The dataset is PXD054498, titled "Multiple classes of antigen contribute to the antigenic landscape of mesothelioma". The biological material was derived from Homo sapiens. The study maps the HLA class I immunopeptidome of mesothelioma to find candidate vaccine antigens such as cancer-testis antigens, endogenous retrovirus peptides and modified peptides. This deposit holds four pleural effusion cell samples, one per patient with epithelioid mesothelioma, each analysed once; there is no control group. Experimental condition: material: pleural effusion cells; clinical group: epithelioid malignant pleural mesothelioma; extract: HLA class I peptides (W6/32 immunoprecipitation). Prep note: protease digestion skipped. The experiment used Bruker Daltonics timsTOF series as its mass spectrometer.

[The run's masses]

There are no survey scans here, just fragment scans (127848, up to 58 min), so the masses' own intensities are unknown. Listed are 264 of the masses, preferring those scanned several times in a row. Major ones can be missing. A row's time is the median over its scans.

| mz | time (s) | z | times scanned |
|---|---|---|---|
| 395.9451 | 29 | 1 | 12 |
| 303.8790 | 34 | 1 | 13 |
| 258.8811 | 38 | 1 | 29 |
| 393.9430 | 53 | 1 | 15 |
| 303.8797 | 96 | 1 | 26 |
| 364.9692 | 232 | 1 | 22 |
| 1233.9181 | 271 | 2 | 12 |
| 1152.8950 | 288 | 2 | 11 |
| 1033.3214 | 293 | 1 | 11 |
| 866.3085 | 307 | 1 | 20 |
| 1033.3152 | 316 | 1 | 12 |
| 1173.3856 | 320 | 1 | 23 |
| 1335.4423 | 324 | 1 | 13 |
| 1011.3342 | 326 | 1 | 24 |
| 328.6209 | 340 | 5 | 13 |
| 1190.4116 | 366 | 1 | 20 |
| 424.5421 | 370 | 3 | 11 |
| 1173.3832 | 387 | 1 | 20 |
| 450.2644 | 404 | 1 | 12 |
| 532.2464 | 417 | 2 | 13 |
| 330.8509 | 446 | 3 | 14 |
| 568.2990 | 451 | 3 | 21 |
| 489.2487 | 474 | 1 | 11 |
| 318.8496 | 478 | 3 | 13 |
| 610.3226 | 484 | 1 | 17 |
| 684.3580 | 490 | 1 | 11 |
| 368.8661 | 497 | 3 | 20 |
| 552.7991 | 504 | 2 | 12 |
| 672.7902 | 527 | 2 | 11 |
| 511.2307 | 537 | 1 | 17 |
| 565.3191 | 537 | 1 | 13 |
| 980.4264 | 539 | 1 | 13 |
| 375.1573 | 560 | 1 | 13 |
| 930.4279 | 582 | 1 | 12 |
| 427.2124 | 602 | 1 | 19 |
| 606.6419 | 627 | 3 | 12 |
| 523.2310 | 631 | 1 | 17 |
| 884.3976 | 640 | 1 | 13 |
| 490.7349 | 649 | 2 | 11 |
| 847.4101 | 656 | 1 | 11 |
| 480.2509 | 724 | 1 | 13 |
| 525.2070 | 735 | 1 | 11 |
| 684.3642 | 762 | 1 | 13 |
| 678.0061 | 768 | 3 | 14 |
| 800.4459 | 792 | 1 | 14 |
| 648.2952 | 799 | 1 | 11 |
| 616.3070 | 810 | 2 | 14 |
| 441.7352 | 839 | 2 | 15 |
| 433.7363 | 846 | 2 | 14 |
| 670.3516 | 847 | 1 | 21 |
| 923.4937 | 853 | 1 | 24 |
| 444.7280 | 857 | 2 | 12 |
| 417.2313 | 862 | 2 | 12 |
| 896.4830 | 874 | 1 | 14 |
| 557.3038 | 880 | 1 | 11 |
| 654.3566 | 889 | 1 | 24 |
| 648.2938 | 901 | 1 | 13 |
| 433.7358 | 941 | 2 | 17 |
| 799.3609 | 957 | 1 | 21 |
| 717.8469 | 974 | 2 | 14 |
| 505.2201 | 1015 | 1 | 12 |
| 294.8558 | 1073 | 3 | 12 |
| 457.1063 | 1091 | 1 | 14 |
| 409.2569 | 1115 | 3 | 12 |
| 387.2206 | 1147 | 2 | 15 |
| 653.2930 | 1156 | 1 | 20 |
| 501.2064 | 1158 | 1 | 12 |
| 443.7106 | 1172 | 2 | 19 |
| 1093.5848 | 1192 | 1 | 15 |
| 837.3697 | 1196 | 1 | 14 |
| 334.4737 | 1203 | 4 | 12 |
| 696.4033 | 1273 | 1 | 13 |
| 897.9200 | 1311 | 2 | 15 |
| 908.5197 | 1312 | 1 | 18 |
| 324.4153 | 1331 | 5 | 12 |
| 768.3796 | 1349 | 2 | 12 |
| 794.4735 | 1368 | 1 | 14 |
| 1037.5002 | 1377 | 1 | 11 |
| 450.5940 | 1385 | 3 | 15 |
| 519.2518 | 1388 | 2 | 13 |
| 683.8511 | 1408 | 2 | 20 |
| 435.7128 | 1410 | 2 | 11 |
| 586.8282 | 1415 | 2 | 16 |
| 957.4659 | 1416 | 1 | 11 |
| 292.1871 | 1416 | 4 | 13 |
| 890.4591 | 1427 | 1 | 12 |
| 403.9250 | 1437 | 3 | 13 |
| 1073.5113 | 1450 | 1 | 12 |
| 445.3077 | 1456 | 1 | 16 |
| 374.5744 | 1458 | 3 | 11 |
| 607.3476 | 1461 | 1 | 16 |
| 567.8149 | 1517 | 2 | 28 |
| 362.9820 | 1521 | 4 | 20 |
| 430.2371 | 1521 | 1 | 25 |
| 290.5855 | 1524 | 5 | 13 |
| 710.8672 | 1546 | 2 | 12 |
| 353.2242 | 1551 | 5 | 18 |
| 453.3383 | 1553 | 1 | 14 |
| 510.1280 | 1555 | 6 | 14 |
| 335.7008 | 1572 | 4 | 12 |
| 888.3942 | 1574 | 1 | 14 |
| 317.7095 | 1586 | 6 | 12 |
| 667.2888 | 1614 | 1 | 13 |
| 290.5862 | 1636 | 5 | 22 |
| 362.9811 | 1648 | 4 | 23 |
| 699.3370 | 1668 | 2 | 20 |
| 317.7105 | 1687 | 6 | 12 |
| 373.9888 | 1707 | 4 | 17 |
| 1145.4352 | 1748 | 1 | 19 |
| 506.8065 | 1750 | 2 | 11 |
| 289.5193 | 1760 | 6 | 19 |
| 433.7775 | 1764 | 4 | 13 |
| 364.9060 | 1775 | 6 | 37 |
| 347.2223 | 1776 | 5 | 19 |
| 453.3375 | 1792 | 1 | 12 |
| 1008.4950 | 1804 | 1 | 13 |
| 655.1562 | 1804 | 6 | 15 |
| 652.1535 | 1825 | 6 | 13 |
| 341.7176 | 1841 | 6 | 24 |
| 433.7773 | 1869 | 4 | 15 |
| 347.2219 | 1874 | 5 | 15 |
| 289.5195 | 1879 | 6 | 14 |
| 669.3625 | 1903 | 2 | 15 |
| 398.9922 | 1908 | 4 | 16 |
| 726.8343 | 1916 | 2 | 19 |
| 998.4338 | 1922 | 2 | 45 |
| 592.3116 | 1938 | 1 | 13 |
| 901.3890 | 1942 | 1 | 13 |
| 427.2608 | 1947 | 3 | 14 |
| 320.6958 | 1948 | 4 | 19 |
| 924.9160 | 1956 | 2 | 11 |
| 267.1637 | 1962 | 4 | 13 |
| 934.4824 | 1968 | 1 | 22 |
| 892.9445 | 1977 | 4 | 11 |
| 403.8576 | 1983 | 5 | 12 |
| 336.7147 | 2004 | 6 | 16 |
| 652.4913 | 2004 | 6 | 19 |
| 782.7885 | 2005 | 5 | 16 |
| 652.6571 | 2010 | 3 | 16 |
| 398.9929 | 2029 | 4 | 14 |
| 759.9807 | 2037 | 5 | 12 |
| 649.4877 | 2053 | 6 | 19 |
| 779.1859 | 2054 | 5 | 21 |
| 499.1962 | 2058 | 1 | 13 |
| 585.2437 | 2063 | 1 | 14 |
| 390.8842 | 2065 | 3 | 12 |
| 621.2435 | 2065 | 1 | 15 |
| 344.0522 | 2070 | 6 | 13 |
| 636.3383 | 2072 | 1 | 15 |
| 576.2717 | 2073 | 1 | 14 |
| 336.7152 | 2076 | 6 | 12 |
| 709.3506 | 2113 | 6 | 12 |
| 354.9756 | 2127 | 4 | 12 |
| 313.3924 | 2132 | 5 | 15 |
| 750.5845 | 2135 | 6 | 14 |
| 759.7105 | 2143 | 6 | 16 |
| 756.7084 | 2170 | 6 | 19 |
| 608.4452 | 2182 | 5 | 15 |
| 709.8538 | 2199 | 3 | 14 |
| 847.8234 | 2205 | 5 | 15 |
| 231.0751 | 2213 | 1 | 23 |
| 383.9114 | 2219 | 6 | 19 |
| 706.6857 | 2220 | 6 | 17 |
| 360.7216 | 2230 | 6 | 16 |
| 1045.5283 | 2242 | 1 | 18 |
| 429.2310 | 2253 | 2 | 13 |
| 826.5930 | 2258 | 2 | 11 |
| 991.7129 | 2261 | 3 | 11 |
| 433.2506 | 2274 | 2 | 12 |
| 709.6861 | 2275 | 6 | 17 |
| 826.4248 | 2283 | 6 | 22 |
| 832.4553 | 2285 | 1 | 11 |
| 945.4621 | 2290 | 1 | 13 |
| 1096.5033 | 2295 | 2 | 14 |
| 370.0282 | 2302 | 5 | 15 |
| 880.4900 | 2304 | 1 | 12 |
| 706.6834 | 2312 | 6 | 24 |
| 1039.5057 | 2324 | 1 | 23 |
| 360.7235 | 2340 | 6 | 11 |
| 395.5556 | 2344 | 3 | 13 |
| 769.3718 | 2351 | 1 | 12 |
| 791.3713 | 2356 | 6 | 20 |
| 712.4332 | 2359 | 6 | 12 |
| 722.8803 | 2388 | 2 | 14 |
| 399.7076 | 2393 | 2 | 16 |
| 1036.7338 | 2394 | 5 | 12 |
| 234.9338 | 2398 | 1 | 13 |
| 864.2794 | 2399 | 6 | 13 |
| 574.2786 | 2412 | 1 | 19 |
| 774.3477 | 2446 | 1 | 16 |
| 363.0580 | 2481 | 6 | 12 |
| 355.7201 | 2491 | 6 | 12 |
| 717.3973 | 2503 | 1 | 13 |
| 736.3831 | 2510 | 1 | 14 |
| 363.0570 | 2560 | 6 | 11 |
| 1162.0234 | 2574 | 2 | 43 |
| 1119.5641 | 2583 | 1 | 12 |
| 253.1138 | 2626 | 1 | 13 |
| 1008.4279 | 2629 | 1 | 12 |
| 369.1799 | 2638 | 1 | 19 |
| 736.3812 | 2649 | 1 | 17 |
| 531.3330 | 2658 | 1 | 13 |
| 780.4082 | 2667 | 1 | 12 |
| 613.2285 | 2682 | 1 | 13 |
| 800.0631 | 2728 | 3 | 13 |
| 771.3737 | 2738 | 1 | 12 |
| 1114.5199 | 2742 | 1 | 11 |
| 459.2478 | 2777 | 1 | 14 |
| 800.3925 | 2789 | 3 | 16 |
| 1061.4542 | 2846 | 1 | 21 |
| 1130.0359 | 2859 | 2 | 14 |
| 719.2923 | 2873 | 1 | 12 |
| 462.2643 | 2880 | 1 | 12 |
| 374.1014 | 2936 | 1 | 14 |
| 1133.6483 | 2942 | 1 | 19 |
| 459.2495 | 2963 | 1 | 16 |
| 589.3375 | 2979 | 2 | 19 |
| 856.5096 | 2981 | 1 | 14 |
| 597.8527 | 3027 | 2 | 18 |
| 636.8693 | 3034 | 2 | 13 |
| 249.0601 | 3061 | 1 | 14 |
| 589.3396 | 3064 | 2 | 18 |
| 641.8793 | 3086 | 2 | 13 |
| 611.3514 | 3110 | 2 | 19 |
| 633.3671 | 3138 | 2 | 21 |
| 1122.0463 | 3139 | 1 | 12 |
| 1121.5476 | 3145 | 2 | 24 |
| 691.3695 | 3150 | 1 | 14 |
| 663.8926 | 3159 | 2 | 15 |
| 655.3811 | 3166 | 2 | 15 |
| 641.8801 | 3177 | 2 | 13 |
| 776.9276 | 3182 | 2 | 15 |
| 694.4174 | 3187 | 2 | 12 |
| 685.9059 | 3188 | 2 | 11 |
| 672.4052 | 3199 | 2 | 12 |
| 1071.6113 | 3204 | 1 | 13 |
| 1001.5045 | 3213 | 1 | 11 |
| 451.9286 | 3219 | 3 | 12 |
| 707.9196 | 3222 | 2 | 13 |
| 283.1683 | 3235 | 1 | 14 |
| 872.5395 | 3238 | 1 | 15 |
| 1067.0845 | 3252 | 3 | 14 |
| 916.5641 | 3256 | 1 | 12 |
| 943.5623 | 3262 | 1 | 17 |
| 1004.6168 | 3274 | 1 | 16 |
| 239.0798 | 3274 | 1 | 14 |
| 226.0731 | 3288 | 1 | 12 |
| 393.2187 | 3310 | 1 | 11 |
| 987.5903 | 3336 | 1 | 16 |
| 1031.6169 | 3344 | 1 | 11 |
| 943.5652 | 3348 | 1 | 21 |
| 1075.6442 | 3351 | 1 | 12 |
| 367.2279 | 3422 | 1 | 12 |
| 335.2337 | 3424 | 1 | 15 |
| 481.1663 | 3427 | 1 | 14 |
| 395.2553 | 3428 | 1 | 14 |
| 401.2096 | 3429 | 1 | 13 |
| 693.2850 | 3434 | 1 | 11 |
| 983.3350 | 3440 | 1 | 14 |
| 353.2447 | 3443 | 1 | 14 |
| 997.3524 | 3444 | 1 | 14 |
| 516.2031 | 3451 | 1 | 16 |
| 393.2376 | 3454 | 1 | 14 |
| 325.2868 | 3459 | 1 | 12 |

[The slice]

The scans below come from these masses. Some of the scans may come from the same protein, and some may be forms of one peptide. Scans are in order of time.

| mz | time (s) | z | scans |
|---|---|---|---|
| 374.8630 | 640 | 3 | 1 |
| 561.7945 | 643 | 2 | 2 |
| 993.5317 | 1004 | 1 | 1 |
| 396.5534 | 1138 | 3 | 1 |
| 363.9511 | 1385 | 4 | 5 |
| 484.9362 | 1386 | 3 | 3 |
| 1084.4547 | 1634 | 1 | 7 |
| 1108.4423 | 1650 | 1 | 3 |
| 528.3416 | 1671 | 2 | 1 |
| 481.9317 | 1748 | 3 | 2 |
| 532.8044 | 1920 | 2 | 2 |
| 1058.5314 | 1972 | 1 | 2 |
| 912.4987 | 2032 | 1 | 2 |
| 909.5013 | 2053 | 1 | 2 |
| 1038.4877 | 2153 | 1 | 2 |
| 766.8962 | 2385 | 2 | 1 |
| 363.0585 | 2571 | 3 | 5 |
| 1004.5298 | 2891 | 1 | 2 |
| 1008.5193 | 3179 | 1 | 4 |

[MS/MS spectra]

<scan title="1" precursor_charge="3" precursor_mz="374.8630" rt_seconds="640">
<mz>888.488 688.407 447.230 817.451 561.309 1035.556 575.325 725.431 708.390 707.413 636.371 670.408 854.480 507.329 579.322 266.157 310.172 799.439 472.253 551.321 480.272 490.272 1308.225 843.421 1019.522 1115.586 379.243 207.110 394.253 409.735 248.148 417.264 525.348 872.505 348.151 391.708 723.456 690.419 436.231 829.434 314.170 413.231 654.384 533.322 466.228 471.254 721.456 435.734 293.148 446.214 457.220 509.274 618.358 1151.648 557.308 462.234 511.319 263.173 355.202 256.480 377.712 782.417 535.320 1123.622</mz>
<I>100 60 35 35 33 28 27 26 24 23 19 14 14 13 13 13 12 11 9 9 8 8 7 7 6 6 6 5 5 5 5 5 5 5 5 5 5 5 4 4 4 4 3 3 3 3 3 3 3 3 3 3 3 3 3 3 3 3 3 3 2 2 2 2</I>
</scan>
Peptide candidates:
#1 SFAEIKHKY	90%
From: Pro-cathepsin H (CTSH, P09668)
Fragment ions: 888.488 -> y7, 688.407 -> y5, 447.230 -> y3, 817.451 -> y6, 1035.556 -> y8, 575.325 -> y4, 507.329 -> internal IKHK, 266.157 -> internal KH, 310.172 -> y2, 799.439 -> y6-H2O, 379.243 -> internal IKH, 207.110 -> a2, 394.253 -> internal KHK, 348.151 -> internal FAE, 436.231 -> y7-NH3++, 314.170 -> internal AEI, 471.254 -> b8++, 435.734 -> y7-H2O++, 293.148 -> y2-NH3, 509.274 -> y8-H2O++, 557.308 -> y4-H2O

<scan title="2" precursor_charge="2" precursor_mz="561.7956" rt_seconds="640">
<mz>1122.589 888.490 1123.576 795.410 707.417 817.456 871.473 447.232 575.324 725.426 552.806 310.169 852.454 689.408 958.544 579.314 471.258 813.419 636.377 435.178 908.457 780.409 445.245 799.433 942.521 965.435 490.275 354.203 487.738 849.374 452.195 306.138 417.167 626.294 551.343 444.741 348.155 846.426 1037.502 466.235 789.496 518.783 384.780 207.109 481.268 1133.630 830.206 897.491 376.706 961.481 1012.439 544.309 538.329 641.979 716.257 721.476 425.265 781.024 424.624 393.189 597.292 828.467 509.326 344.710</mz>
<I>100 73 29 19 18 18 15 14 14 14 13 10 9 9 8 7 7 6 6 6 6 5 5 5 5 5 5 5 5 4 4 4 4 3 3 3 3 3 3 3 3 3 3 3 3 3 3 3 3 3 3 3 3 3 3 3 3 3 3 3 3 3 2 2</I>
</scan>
Same neutral mass as scan 1, in a different charge state and at about the same time. The peaks in common include scan 1's b8++, y2, y3, y4, y6 and y7.
Peptide candidates:
#1 SFAEIKHKY	99%
From: Pro-cathepsin H (CTSH, P09668)
Fragment ions: 1122.589 -> parent, 888.490 -> y7, 1123.576 -> parent 13C, 795.410 -> b7-H2O, 817.456 -> y6, 871.473 -> y7-NH3, 447.232 -> y3, 575.324 -> y4, 552.806 -> parent-H2O++, 310.169 -> y2, 471.258 -> b8++, 813.419 -> b7, 435.178 -> b4, 799.433 -> y6-H2O, 306.138 -> b3, 417.167 -> b4-H2O, 444.741 -> y7++, 348.155 -> internal FAE, 207.109 -> a2, 344.710 -> y5++

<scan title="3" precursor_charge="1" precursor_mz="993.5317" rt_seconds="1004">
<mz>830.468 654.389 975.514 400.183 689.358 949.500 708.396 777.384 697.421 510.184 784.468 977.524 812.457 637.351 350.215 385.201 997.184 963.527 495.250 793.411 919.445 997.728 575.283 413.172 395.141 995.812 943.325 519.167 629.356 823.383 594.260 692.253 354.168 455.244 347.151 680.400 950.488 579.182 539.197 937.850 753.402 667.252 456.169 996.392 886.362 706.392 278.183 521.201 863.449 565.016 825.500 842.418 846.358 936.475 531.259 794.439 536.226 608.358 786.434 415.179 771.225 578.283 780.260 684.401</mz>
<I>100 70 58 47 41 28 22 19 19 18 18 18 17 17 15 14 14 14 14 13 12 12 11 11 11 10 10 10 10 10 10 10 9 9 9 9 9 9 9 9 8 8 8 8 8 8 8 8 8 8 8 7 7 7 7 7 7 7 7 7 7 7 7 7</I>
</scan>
Peptide candidates:
#1 VTSPIRASY	99%
From: Microfibril-associated glycoprotein 3 (MFAP3, P55082)
Fragment ions: 654.389 -> b6, 975.514 -> parent-H2O, 689.358 -> y6-NH3, 708.396 -> b7-NH3, 784.468 -> a8, 812.457 -> b8, 637.351 -> b6-NH3, 385.201 -> b4, 793.411 -> y7, 706.392 -> y6, 794.439 -> b8-H2O

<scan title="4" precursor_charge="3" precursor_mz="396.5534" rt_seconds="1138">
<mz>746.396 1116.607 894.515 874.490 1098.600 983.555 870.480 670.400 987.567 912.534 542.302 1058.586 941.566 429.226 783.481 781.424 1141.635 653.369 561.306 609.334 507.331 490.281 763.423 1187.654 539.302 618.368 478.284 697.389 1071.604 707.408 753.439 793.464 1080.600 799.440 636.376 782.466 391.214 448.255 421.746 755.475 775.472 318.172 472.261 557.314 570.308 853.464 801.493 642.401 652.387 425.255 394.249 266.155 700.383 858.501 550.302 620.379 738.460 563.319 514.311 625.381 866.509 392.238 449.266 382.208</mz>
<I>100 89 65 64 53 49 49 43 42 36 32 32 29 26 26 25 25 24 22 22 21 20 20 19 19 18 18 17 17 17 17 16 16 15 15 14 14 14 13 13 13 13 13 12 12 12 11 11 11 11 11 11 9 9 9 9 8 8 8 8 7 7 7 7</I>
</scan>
Peptide candidates:
#1 AEIKHKYLW	99%
From: Pro-cathepsin H (CTSH, P09668)
Fragment ions: 746.396 -> y5, 1116.607 -> y8, 874.490 -> y6, 1098.600 -> y8-H2O, 983.555 -> b8, 870.480 -> b7, 987.567 -> y7, 542.302 -> internal HKYL, 429.226 -> y6-NH3++, 561.306 -> b5-H2O, 609.334 -> y4, 507.331 -> internal IKHK, 1187.654 -> parent, 707.408 -> b6, 318.172 -> y2, 557.314 -> internal KHKY, 853.464 -> b7-NH3, 394.249 -> internal KHK, 266.155 -> internal KH, 550.302 -> y8-NH3++

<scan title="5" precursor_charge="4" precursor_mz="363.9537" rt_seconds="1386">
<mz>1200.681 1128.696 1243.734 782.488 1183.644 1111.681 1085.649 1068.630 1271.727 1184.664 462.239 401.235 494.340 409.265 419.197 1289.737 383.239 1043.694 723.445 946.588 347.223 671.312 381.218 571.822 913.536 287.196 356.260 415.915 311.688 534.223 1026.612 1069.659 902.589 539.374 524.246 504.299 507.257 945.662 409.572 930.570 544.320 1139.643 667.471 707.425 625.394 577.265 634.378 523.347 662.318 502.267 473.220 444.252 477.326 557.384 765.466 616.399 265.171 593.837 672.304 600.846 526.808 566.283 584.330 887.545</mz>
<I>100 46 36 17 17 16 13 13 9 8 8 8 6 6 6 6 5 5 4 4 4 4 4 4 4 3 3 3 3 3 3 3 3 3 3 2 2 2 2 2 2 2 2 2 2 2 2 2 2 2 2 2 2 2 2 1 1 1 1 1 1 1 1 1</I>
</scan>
Peptide candidates:
#1 RLRLKDFRDAY	99%
From: H(+)/Cl(-) exchange transporter 7 (CLCN7, P51798)
Fragment ions: 1200.681 -> b9, 1243.734 -> a10, 782.488 -> b6, 1183.644 -> y9, 1085.649 -> b8, 1068.630 -> b8-NH3, 1271.727 -> b10, 1184.664 -> y9 13C, 409.265 -> b3-NH3, 419.197 -> internal DFR, 383.239 -> b6-NH3++, 671.312 -> y5, 534.223 -> internal DFRD, 539.374 -> b4, 524.246 -> y4, 667.471 -> b5, 765.466 -> b6-NH3, 672.304 -> y5 13C, 600.846 -> b9++

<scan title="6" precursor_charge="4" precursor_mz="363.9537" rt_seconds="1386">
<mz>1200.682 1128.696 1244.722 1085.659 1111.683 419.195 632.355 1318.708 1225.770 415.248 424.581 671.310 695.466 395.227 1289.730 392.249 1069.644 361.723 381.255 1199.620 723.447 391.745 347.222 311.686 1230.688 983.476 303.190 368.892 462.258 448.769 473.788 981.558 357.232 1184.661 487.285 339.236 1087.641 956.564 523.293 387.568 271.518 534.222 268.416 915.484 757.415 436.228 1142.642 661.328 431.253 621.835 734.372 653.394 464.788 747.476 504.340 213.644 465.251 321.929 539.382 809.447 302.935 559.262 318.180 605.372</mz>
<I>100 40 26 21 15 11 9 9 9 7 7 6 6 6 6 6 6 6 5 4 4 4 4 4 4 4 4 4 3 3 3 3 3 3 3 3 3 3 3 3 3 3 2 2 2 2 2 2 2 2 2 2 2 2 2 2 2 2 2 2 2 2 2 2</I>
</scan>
The same precursor as scan 5 and at about the same time. Shared peaks include scan 5's b4, b8, b9 and y5.
Peptide candidates:
#1 RLRLKDFRDAY	95%
From: H(+)/Cl(-) exchange transporter 7 (CLCN7, P51798)
Fragment ions: 1200.682 -> b9, 1085.659 -> b8, 419.195 -> internal DFR, 424.581 -> b10+++, 671.310 -> y5, 395.227 -> y9+++, 391.745 -> b6++, 534.222 -> internal DFRD, 213.644 -> b3++, 539.382 -> b4

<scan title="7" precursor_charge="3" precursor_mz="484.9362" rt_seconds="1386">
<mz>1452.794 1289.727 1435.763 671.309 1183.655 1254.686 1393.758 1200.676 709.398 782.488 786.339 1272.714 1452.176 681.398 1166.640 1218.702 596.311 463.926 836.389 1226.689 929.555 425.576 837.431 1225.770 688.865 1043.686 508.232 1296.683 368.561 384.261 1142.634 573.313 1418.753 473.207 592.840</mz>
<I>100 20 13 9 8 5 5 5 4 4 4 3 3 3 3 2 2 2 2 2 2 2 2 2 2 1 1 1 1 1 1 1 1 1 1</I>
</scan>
Same neutral mass as scan 5, in a different charge state and at about the same time. The peaks in common include that scan's b6, b9 and y5.
Peptide candidates:
#1 RLRLKDFRDAY	99%
From: H(+)/Cl(-) exchange transporter 7 (CLCN7, P51798)
Fragment ions: 1452.794 -> parent, 671.309 -> y5, 1183.655 -> b9-NH3, 1254.686 -> b10-NH3, 1200.676 -> b9, 782.488 -> b6, 786.339 -> y6, 929.555 -> b7, 1296.683 -> y10

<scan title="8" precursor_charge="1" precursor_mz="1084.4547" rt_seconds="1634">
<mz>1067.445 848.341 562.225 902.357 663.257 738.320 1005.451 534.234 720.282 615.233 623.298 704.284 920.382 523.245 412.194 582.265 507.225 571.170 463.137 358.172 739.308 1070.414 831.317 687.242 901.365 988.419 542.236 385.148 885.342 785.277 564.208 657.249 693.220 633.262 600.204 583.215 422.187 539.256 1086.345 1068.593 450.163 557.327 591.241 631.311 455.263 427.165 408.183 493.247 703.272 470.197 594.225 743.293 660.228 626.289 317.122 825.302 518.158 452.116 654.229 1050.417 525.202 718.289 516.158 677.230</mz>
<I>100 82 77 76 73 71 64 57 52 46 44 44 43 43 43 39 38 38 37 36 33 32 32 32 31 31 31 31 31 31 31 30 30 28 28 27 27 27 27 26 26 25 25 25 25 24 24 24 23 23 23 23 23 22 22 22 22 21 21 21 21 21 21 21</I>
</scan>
Peptide candidates:
#1 SEMDVTGQAF	99%
From: E3 ubiquitin-protein ligase BRE1A (RNF20, Q5VTR2) (or a close relative)
Fragment ions: 1067.445 -> parent-NH3, 848.341 -> b8, 562.225 -> b5, 902.357 -> b9-NH3, 663.257 -> b6, 720.282 -> b7, 523.245 -> y5, 463.137 -> b4, 358.172 -> internal TGQA, 831.317 -> b8-NH3, 901.365 -> b9-H2O, 422.187 -> y4

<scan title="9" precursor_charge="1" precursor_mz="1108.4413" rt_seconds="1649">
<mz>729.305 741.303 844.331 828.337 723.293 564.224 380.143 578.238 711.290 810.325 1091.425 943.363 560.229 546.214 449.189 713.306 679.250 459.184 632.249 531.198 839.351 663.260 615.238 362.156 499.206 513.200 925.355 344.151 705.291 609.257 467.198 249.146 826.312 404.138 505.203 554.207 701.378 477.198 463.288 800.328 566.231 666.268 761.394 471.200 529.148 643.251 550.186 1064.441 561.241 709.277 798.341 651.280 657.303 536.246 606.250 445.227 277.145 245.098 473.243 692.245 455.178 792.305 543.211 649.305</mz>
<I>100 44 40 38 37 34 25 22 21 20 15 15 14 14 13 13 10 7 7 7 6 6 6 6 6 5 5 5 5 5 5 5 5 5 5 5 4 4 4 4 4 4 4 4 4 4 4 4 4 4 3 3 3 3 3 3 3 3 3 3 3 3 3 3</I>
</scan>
Peptide candidates:
#1 TYDPTYSDF	99%
From: Vitamin D3 receptor (VDR, P11473)
Fragment ions: 729.305 -> y6, 741.303 -> b6, 844.331 -> y7, 828.337 -> b7, 723.293 -> b6-H2O, 564.224 -> internal PTYSD, 380.143 -> b3, 578.238 -> b5, 711.290 -> y6-H2O, 810.325 -> b7-H2O, 1091.425 -> parent-NH3, 943.363 -> b8, 560.229 -> b5-H2O, 713.306 -> a6, 459.184 -> b4-H2O, 632.249 -> y5, 513.200 -> y4-H2O, 925.355 -> b8-H2O, 826.312 -> y7-H2O, 477.198 -> b4, 561.241 -> b5-H2O 13C

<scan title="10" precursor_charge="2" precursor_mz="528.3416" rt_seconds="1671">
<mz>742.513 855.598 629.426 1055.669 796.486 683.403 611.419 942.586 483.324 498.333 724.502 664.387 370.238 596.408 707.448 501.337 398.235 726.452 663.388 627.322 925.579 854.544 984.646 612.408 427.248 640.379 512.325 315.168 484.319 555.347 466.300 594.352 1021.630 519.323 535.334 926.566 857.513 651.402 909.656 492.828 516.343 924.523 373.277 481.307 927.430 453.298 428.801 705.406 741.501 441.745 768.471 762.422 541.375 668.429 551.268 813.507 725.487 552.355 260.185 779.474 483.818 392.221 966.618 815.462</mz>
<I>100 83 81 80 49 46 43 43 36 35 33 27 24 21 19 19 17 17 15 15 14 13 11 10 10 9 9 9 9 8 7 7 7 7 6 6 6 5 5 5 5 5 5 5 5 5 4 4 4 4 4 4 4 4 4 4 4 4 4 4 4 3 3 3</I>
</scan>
Peptide candidates:
#1 AEIIKQLKI	99%
From: E3 ubiquitin-protein ligase BRE1A (RNF20, Q5VTR2)
Fragment ions: 742.513 -> y6, 855.598 -> y7, 629.426 -> y5, 1055.669 -> parent, 796.486 -> b7, 683.403 -> b6, 483.324 -> y4-H2O, 498.333 -> internal KQLK, 370.238 -> internal IKQ, 501.337 -> y4, 984.646 -> y8, 612.408 -> y5-NH3, 427.248 -> b4, 484.319 -> y4-H2O 13C, 555.347 -> b5, 492.828 -> y8++, 373.277 -> y3, 725.487 -> y6-NH3, 483.818 -> y8-H2O++, 966.618 -> y8-H2O

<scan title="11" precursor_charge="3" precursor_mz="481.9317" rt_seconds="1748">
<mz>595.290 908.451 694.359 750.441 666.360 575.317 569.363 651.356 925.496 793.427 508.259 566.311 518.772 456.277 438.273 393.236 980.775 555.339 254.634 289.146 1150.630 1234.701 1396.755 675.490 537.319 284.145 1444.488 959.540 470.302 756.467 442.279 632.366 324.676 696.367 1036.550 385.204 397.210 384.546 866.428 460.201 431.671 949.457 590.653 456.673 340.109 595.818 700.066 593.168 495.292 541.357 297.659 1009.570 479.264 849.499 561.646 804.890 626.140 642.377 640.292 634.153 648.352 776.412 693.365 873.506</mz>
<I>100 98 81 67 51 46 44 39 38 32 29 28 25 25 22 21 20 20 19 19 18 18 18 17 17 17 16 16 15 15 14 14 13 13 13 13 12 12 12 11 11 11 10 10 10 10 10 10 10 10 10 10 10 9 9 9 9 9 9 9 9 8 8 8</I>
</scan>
Peptide candidates:
#1 RVHDSVVDKLLY	99%
From: Transcobalamin-2 (TCN2, P20062)
Fragment ions: 595.290 -> b5, 908.451 -> b8, 694.359 -> b6, 750.441 -> y6, 666.360 -> a6, 575.317 -> b10++, 651.356 -> y5, 793.427 -> b7, 508.259 -> b4, 566.311 -> b10-H2O++, 518.772 -> b9++, 456.277 -> internal VDKL, 393.236 -> b3, 254.634 -> b4++, 289.146 -> b5-H2O++, 1036.550 -> b9, 397.210 -> b7++, 849.499 -> y7, 776.412 -> b7-NH3

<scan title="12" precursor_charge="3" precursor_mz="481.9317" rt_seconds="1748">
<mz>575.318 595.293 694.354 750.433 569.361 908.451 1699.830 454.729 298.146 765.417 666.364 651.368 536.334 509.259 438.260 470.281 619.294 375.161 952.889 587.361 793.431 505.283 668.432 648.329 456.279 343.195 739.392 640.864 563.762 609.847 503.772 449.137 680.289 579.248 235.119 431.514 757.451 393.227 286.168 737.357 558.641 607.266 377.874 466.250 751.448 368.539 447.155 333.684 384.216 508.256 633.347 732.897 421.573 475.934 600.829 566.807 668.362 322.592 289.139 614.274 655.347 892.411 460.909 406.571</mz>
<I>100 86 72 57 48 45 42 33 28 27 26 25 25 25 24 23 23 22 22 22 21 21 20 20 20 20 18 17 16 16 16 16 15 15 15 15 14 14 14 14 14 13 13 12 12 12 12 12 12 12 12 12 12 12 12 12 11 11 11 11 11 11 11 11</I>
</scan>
The same precursor as scan 11 and at about the same time. Recurring here: scan 11's b4, b5, b6, b7, b8, b10++, y5 and y6.
Peptide candidates:
#1 RVHDSVVDKLLY	99%
From: Transcobalamin-2 (TCN2, P20062)
Fragment ions: 575.318 -> b10++, 595.293 -> b5, 694.354 -> b6, 750.433 -> y6, 908.451 -> b8, 454.729 -> b8++, 298.146 -> b5++, 666.364 -> a6, 651.368 -> y5, 536.334 -> y4, 793.431 -> b7, 456.279 -> internal VDKL, 343.195 -> internal VDK, 393.227 -> b3, 751.448 -> y6 13C, 508.256 -> b4, 633.347 -> y5-H2O, 475.934 -> parent-H2O+++, 566.807 -> b10-NH3++, 289.139 -> b5-H2O++

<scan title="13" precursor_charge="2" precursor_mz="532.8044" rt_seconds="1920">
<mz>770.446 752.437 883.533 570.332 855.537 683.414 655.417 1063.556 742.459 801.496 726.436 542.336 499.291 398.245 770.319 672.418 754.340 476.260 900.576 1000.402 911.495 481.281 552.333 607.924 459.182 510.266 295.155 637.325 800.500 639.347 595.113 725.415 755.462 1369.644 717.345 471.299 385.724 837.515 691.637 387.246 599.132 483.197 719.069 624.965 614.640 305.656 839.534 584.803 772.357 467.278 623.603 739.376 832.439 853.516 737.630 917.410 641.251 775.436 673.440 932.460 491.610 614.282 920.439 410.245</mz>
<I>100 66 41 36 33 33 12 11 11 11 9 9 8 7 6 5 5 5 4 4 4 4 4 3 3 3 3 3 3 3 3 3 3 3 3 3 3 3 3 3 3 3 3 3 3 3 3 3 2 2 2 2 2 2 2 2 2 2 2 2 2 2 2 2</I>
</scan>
Peptide candidates:
#1 RLQTALSLY	99%
From: Ferry endosomal RAB5 effector complex subunit 3 (FERRY3, Q9NQ89)
Fragment ions: 770.446 -> b7, 752.437 -> b7-H2O, 883.533 -> b8, 570.332 -> b5, 855.537 -> a8, 683.414 -> b6, 655.417 -> a6, 742.459 -> a7, 542.336 -> a5, 499.291 -> b4, 398.245 -> b3, 481.281 -> b4-H2O, 552.333 -> b5-H2O, 295.155 -> y2, 471.299 -> a4, 385.724 -> b7++

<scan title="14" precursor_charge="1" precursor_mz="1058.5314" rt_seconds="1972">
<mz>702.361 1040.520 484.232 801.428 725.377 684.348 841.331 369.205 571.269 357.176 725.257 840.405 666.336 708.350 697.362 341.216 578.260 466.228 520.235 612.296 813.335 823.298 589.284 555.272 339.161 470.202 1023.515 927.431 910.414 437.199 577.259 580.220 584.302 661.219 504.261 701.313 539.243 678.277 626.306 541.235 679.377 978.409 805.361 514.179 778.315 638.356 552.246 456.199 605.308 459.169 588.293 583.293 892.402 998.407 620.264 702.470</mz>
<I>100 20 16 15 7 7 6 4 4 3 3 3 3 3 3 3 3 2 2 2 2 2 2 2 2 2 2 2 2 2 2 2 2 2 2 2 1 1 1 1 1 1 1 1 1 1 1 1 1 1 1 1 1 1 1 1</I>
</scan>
Peptide candidates:
#1 QEVPTGLDSI	99%
From: Protein C-ets-2 (ETS2, P15036)
Fragment ions: 702.361 -> y7, 1040.520 -> parent-H2O, 484.232 -> internal PTGLD, 801.428 -> y8, 725.377 -> b7, 684.348 -> y7-H2O, 369.205 -> internal PTGL, 571.269 -> internal PTGLDS, 357.176 -> b3, 840.405 -> b8, 708.350 -> b7-NH3, 612.296 -> b6, 555.272 -> b5, 927.431 -> b9, 910.414 -> b9-NH3, 584.302 -> a6, 504.261 -> y5, 605.308 -> y6

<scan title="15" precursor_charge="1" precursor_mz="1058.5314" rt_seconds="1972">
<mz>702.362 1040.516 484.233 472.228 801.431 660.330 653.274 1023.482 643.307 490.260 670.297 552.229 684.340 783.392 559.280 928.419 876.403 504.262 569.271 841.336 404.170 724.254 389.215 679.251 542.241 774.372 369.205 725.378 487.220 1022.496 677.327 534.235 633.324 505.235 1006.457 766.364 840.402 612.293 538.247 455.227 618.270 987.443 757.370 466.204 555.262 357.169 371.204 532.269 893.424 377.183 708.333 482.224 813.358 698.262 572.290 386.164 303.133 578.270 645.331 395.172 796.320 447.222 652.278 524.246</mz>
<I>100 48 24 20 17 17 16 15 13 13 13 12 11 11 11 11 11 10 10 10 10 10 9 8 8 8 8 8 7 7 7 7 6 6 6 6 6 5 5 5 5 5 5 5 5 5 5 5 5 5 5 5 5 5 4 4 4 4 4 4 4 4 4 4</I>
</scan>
Same precursor as scan 14 and at about the same time. The peaks in common include that scan's b3, b6, b7, b8, y5, y7 and y8.
Peptide candidates:
#1 QEVPTGLDSI	99%
From: Protein C-ets-2 (ETS2, P15036)
Fragment ions: 702.362 -> y7, 1040.516 -> parent-H2O, 484.233 -> internal PTGLD, 801.431 -> y8, 684.340 -> y7-H2O, 504.262 -> y5, 369.205 -> internal PTGL, 725.378 -> b7, 840.402 -> b8, 612.293 -> b6, 538.247 -> b5-NH3, 357.169 -> b3
Looks chimeric with: QFITSTNTF, 1+, precursor 1058.51. Ions: 389.215 -> b3, 482.224 -> y4, 490.260 -> b4, 670.297 -> y6, 783.392 -> y7, 893.424 -> b8

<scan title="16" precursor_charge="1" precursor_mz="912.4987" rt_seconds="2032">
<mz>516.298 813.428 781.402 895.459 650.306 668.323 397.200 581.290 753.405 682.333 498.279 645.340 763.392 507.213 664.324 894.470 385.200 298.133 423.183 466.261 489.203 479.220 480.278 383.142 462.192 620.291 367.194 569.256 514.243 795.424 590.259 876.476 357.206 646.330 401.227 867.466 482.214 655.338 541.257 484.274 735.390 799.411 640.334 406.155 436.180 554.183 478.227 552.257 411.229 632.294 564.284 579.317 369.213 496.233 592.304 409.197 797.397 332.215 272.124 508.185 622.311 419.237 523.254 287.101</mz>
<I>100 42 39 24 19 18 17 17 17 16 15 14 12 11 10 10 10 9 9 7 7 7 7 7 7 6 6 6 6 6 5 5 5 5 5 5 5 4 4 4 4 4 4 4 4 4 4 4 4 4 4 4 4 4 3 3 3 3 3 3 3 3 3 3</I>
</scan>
Peptide candidates:
#1 VPAEPSSLL	99%
From: DISP complex protein LRCH3 (LRCH3, Q96II8)
Fragment ions: 516.298 -> y5, 813.428 -> y8, 781.402 -> b8, 650.306 -> b7-H2O, 668.323 -> b7, 397.200 -> b4, 581.290 -> b6, 753.405 -> a8, 645.340 -> y6, 763.392 -> b8-H2O, 385.200 -> internal PSSL, 298.133 -> internal PAE, 569.256 -> internal PAEPSS, 795.424 -> y8-H2O, 482.214 -> internal PAEPS, 369.213 -> a4, 332.215 -> y3, 272.124 -> internal PSS

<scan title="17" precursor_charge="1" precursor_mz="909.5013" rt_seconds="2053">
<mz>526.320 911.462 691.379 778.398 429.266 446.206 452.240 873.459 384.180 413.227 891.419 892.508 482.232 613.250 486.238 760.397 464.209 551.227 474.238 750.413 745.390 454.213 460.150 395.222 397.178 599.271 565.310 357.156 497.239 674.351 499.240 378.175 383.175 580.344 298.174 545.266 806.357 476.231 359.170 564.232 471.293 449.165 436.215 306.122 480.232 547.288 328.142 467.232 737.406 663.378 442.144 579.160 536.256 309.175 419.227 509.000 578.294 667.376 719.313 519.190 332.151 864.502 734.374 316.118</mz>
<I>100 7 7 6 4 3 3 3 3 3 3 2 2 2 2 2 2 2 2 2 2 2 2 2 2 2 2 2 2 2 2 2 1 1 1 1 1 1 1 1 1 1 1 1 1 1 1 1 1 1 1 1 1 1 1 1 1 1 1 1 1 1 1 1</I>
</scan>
Peptide candidates:
#1 GPTQPPLSL	98%
From: Protein transport protein Sec16A (SEC16A, O15027)
Fragment ions: 526.320 -> y5, 691.379 -> b7, 778.398 -> b8, 429.266 -> y4, 384.180 -> b4, 892.508 -> parent-NH3, 760.397 -> b8-H2O, 464.209 -> b5-NH3, 750.413 -> a8, 395.222 -> internal PPLS, 674.351 -> b7-NH3, 298.174 -> internal PLS, 737.406 -> y7-H2O, 663.378 -> a7, 578.294 -> b6

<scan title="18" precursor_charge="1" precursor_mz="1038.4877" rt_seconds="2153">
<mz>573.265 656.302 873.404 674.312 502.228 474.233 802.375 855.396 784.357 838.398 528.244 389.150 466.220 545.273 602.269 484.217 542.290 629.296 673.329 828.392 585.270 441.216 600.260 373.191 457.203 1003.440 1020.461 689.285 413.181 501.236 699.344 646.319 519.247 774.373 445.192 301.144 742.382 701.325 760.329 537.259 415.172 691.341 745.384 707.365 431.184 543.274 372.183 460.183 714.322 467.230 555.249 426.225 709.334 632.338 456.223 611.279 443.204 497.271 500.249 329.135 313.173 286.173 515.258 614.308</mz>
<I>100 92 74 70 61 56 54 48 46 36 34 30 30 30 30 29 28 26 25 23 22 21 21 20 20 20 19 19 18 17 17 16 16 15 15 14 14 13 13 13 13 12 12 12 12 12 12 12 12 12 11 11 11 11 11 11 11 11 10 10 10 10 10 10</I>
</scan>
Peptide candidates:
#1 AEMGLATQAF	99%
From: Protein transport protein Sec16A (SEC16A, O15027)
Fragment ions: 573.265 -> b6, 656.302 -> b7-H2O, 873.404 -> b9, 674.312 -> b7, 502.228 -> b5, 474.233 -> a5, 802.375 -> b8, 855.396 -> b9-H2O, 784.357 -> b8-H2O, 838.398 -> y8, 389.150 -> b4, 466.220 -> y4, 545.273 -> a6, 484.217 -> b5-H2O, 373.191 -> internal MGLA, 1020.461 -> parent-H2O, 646.319 -> a7, 519.247 -> y5-H2O, 774.373 -> a8, 301.144 -> internal ATQ, 537.259 -> y5, 707.365 -> y7, 372.183 -> internal ATQA, 467.230 -> y4 13C, 555.249 -> b6-H2O, 632.338 -> y6-H2O, 286.173 -> internal LAT

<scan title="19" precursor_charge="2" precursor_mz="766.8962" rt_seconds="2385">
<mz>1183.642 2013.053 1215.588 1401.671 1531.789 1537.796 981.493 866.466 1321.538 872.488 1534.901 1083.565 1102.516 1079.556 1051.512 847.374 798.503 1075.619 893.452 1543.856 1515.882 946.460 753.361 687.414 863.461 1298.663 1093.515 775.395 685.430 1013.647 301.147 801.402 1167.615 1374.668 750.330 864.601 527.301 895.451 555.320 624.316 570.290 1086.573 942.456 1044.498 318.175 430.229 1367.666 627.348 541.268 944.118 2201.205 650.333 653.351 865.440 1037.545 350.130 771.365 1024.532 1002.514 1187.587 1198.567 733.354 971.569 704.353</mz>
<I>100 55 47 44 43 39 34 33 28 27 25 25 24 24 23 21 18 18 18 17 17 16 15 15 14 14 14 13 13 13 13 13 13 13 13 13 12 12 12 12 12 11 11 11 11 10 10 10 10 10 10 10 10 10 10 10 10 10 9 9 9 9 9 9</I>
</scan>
Peptide candidates:
#1 AYDPDVNAKQIWI	90%
From: MORC family CW-type zinc finger protein 3 (MORC3, Q14149)
Fragment ions: 1183.642 -> y10, 1215.588 -> b11, 1401.671 -> b12, 872.488 -> y7, 1102.516 -> b10, 687.414 -> y5, 1298.663 -> y11, 1086.573 -> y9, 318.175 -> y2, 350.130 -> b3, 1187.587 -> a11, 1198.567 -> b11-NH3, 971.569 -> y8

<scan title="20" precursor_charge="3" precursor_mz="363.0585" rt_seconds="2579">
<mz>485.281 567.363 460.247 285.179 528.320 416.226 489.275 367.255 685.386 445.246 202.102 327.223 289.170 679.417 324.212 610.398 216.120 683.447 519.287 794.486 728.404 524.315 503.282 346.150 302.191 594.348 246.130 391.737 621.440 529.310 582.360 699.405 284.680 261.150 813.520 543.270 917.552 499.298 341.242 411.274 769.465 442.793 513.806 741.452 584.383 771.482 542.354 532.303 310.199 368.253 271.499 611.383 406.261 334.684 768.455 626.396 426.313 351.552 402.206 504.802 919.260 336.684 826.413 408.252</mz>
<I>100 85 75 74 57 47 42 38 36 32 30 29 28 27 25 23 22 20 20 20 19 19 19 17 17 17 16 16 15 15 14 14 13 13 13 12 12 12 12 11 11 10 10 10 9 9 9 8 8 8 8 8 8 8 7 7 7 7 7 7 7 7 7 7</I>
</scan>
Peptide candidates: none found

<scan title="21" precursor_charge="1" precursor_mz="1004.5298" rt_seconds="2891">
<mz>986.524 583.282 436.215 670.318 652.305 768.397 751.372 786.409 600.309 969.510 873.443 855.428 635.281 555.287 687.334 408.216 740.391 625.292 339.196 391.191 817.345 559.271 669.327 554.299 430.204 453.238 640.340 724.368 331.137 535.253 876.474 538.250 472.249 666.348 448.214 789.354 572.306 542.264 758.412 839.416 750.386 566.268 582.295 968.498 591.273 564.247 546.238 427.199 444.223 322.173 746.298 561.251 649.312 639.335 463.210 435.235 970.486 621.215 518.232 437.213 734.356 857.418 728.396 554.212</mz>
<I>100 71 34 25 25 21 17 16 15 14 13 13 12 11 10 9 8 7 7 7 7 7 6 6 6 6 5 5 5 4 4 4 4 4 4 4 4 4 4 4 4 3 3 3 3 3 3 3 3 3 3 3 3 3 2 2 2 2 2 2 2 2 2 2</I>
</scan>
Peptide candidates:
#1 QPINFSVSL	99%
From: Protein transport protein Sec16A (SEC16A, O15027)
Fragment ions: 986.524 -> parent-H2O, 583.282 -> b5-NH3, 436.215 -> b4-NH3, 670.318 -> b6-NH3, 768.397 -> b7-H2O, 786.409 -> b7, 600.309 -> b5, 873.443 -> b8, 855.428 -> b8-H2O, 687.334 -> b6, 339.196 -> b3, 669.327 -> b6-H2O, 453.238 -> b4, 876.474 -> y8, 472.249 -> internal PINF, 666.348 -> y6, 448.214 -> internal NFSV, 572.306 -> a5, 758.412 -> a7, 582.295 -> b5-H2O, 649.312 -> y6-NH3, 435.235 -> b4-H2O, 437.213 -> b4-NH3 13C

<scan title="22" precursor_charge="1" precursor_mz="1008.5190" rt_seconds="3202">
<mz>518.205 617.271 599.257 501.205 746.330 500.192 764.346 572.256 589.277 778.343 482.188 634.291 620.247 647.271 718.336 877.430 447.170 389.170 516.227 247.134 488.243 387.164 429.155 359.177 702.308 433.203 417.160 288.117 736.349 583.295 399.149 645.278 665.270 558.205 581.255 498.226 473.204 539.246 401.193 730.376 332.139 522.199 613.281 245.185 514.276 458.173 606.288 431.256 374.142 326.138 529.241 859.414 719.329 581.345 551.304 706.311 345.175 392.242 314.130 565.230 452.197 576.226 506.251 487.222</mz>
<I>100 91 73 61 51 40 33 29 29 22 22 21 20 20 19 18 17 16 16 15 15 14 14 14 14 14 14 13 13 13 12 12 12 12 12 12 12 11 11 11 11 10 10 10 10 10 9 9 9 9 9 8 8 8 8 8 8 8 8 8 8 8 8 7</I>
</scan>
Peptide candidates:
#1 TETDAVFLL	99%
From: MORC family CW-type zinc finger protein 3 (MORC3, Q14149)
Fragment ions: 518.205 -> b5, 617.271 -> b6, 599.257 -> b6-H2O, 746.330 -> b7-H2O, 500.192 -> b5-H2O, 764.346 -> b7, 589.277 -> a6, 877.430 -> b8, 447.170 -> b4, 429.155 -> b4-H2O, 433.203 -> internal DAVF, 417.160 -> internal ETDA, 288.117 -> internal TDA, 736.349 -> a7, 332.139 -> b3, 245.185 -> y2, 431.256 -> internal AVFL, 859.414 -> b8-H2O, 392.242 -> y3

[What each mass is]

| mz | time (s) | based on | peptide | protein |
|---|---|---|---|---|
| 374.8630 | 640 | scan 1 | SFAEIKHKY | CTSH |
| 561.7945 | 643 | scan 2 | SFAEIKHKY | CTSH |
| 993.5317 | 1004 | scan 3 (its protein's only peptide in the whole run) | VTSPIRASY | MFAP3 (rests on one peptide) |
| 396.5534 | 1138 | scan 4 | AEIKHKYLW | CTSH |
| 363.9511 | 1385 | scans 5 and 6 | RLRLKDFRDAY | CLCN7 |
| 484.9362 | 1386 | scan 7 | RLRLKDFRDAY | CLCN7 |
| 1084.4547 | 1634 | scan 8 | SEMDVTGQAF | RNF20 (or a close relative) |
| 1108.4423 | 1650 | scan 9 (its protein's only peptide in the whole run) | TYDPTYSDF | VDR (rests on one peptide) |
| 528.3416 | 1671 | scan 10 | AEIIKQLKI | RNF20 |
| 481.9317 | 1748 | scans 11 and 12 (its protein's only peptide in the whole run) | RVHDSVVDKLLY | TCN2 (rests on one peptide) |
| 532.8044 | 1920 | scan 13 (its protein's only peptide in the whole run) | RLQTALSLY | FERRY3 (rests on one peptide) |
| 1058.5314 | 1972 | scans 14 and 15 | QEVPTGLDSI | ETS2 |
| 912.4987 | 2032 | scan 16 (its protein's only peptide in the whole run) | VPAEPSSLL | LRCH3 (rests on one peptide) |
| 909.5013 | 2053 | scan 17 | GPTQPPLSL | SEC16A |
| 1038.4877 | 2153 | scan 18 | AEMGLATQAF | SEC16A |
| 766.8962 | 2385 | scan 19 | AYDPDVNAKQIWI | MORC3 |
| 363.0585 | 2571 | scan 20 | unlabelled | - |
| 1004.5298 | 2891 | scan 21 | QPINFSVSL | SEC16A |
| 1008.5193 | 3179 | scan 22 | TETDAVFLL | MORC3 |

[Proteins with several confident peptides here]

- Scans 1, 2 and 4: 2 peptides of Pro-cathepsin H (CTSH, P09668). These scans cover residues 86-96 of its 335 residues.
- Scans 8 and 10: 2 peptides of E3 ubiquitin-protein ligase BRE1A (RNF20, Q5VTR2). These scans cover residues 623-631 and 730-739 of its 975 residues. 1 of the peptides could also come from a close relative.
- Scans 17, 18 and 21: 3 peptides of Protein transport protein Sec16A (SEC16A, O15027). These scans cover residues 841-849, 1814-1823 and 2074-2082 of its 2357 residues.
- Scans 19 and 22: 2 peptides of MORC family CW-type zinc finger protein 3 (MORC3, Q14149). These scans cover residues 40-52 and 748-756 of its 939 residues.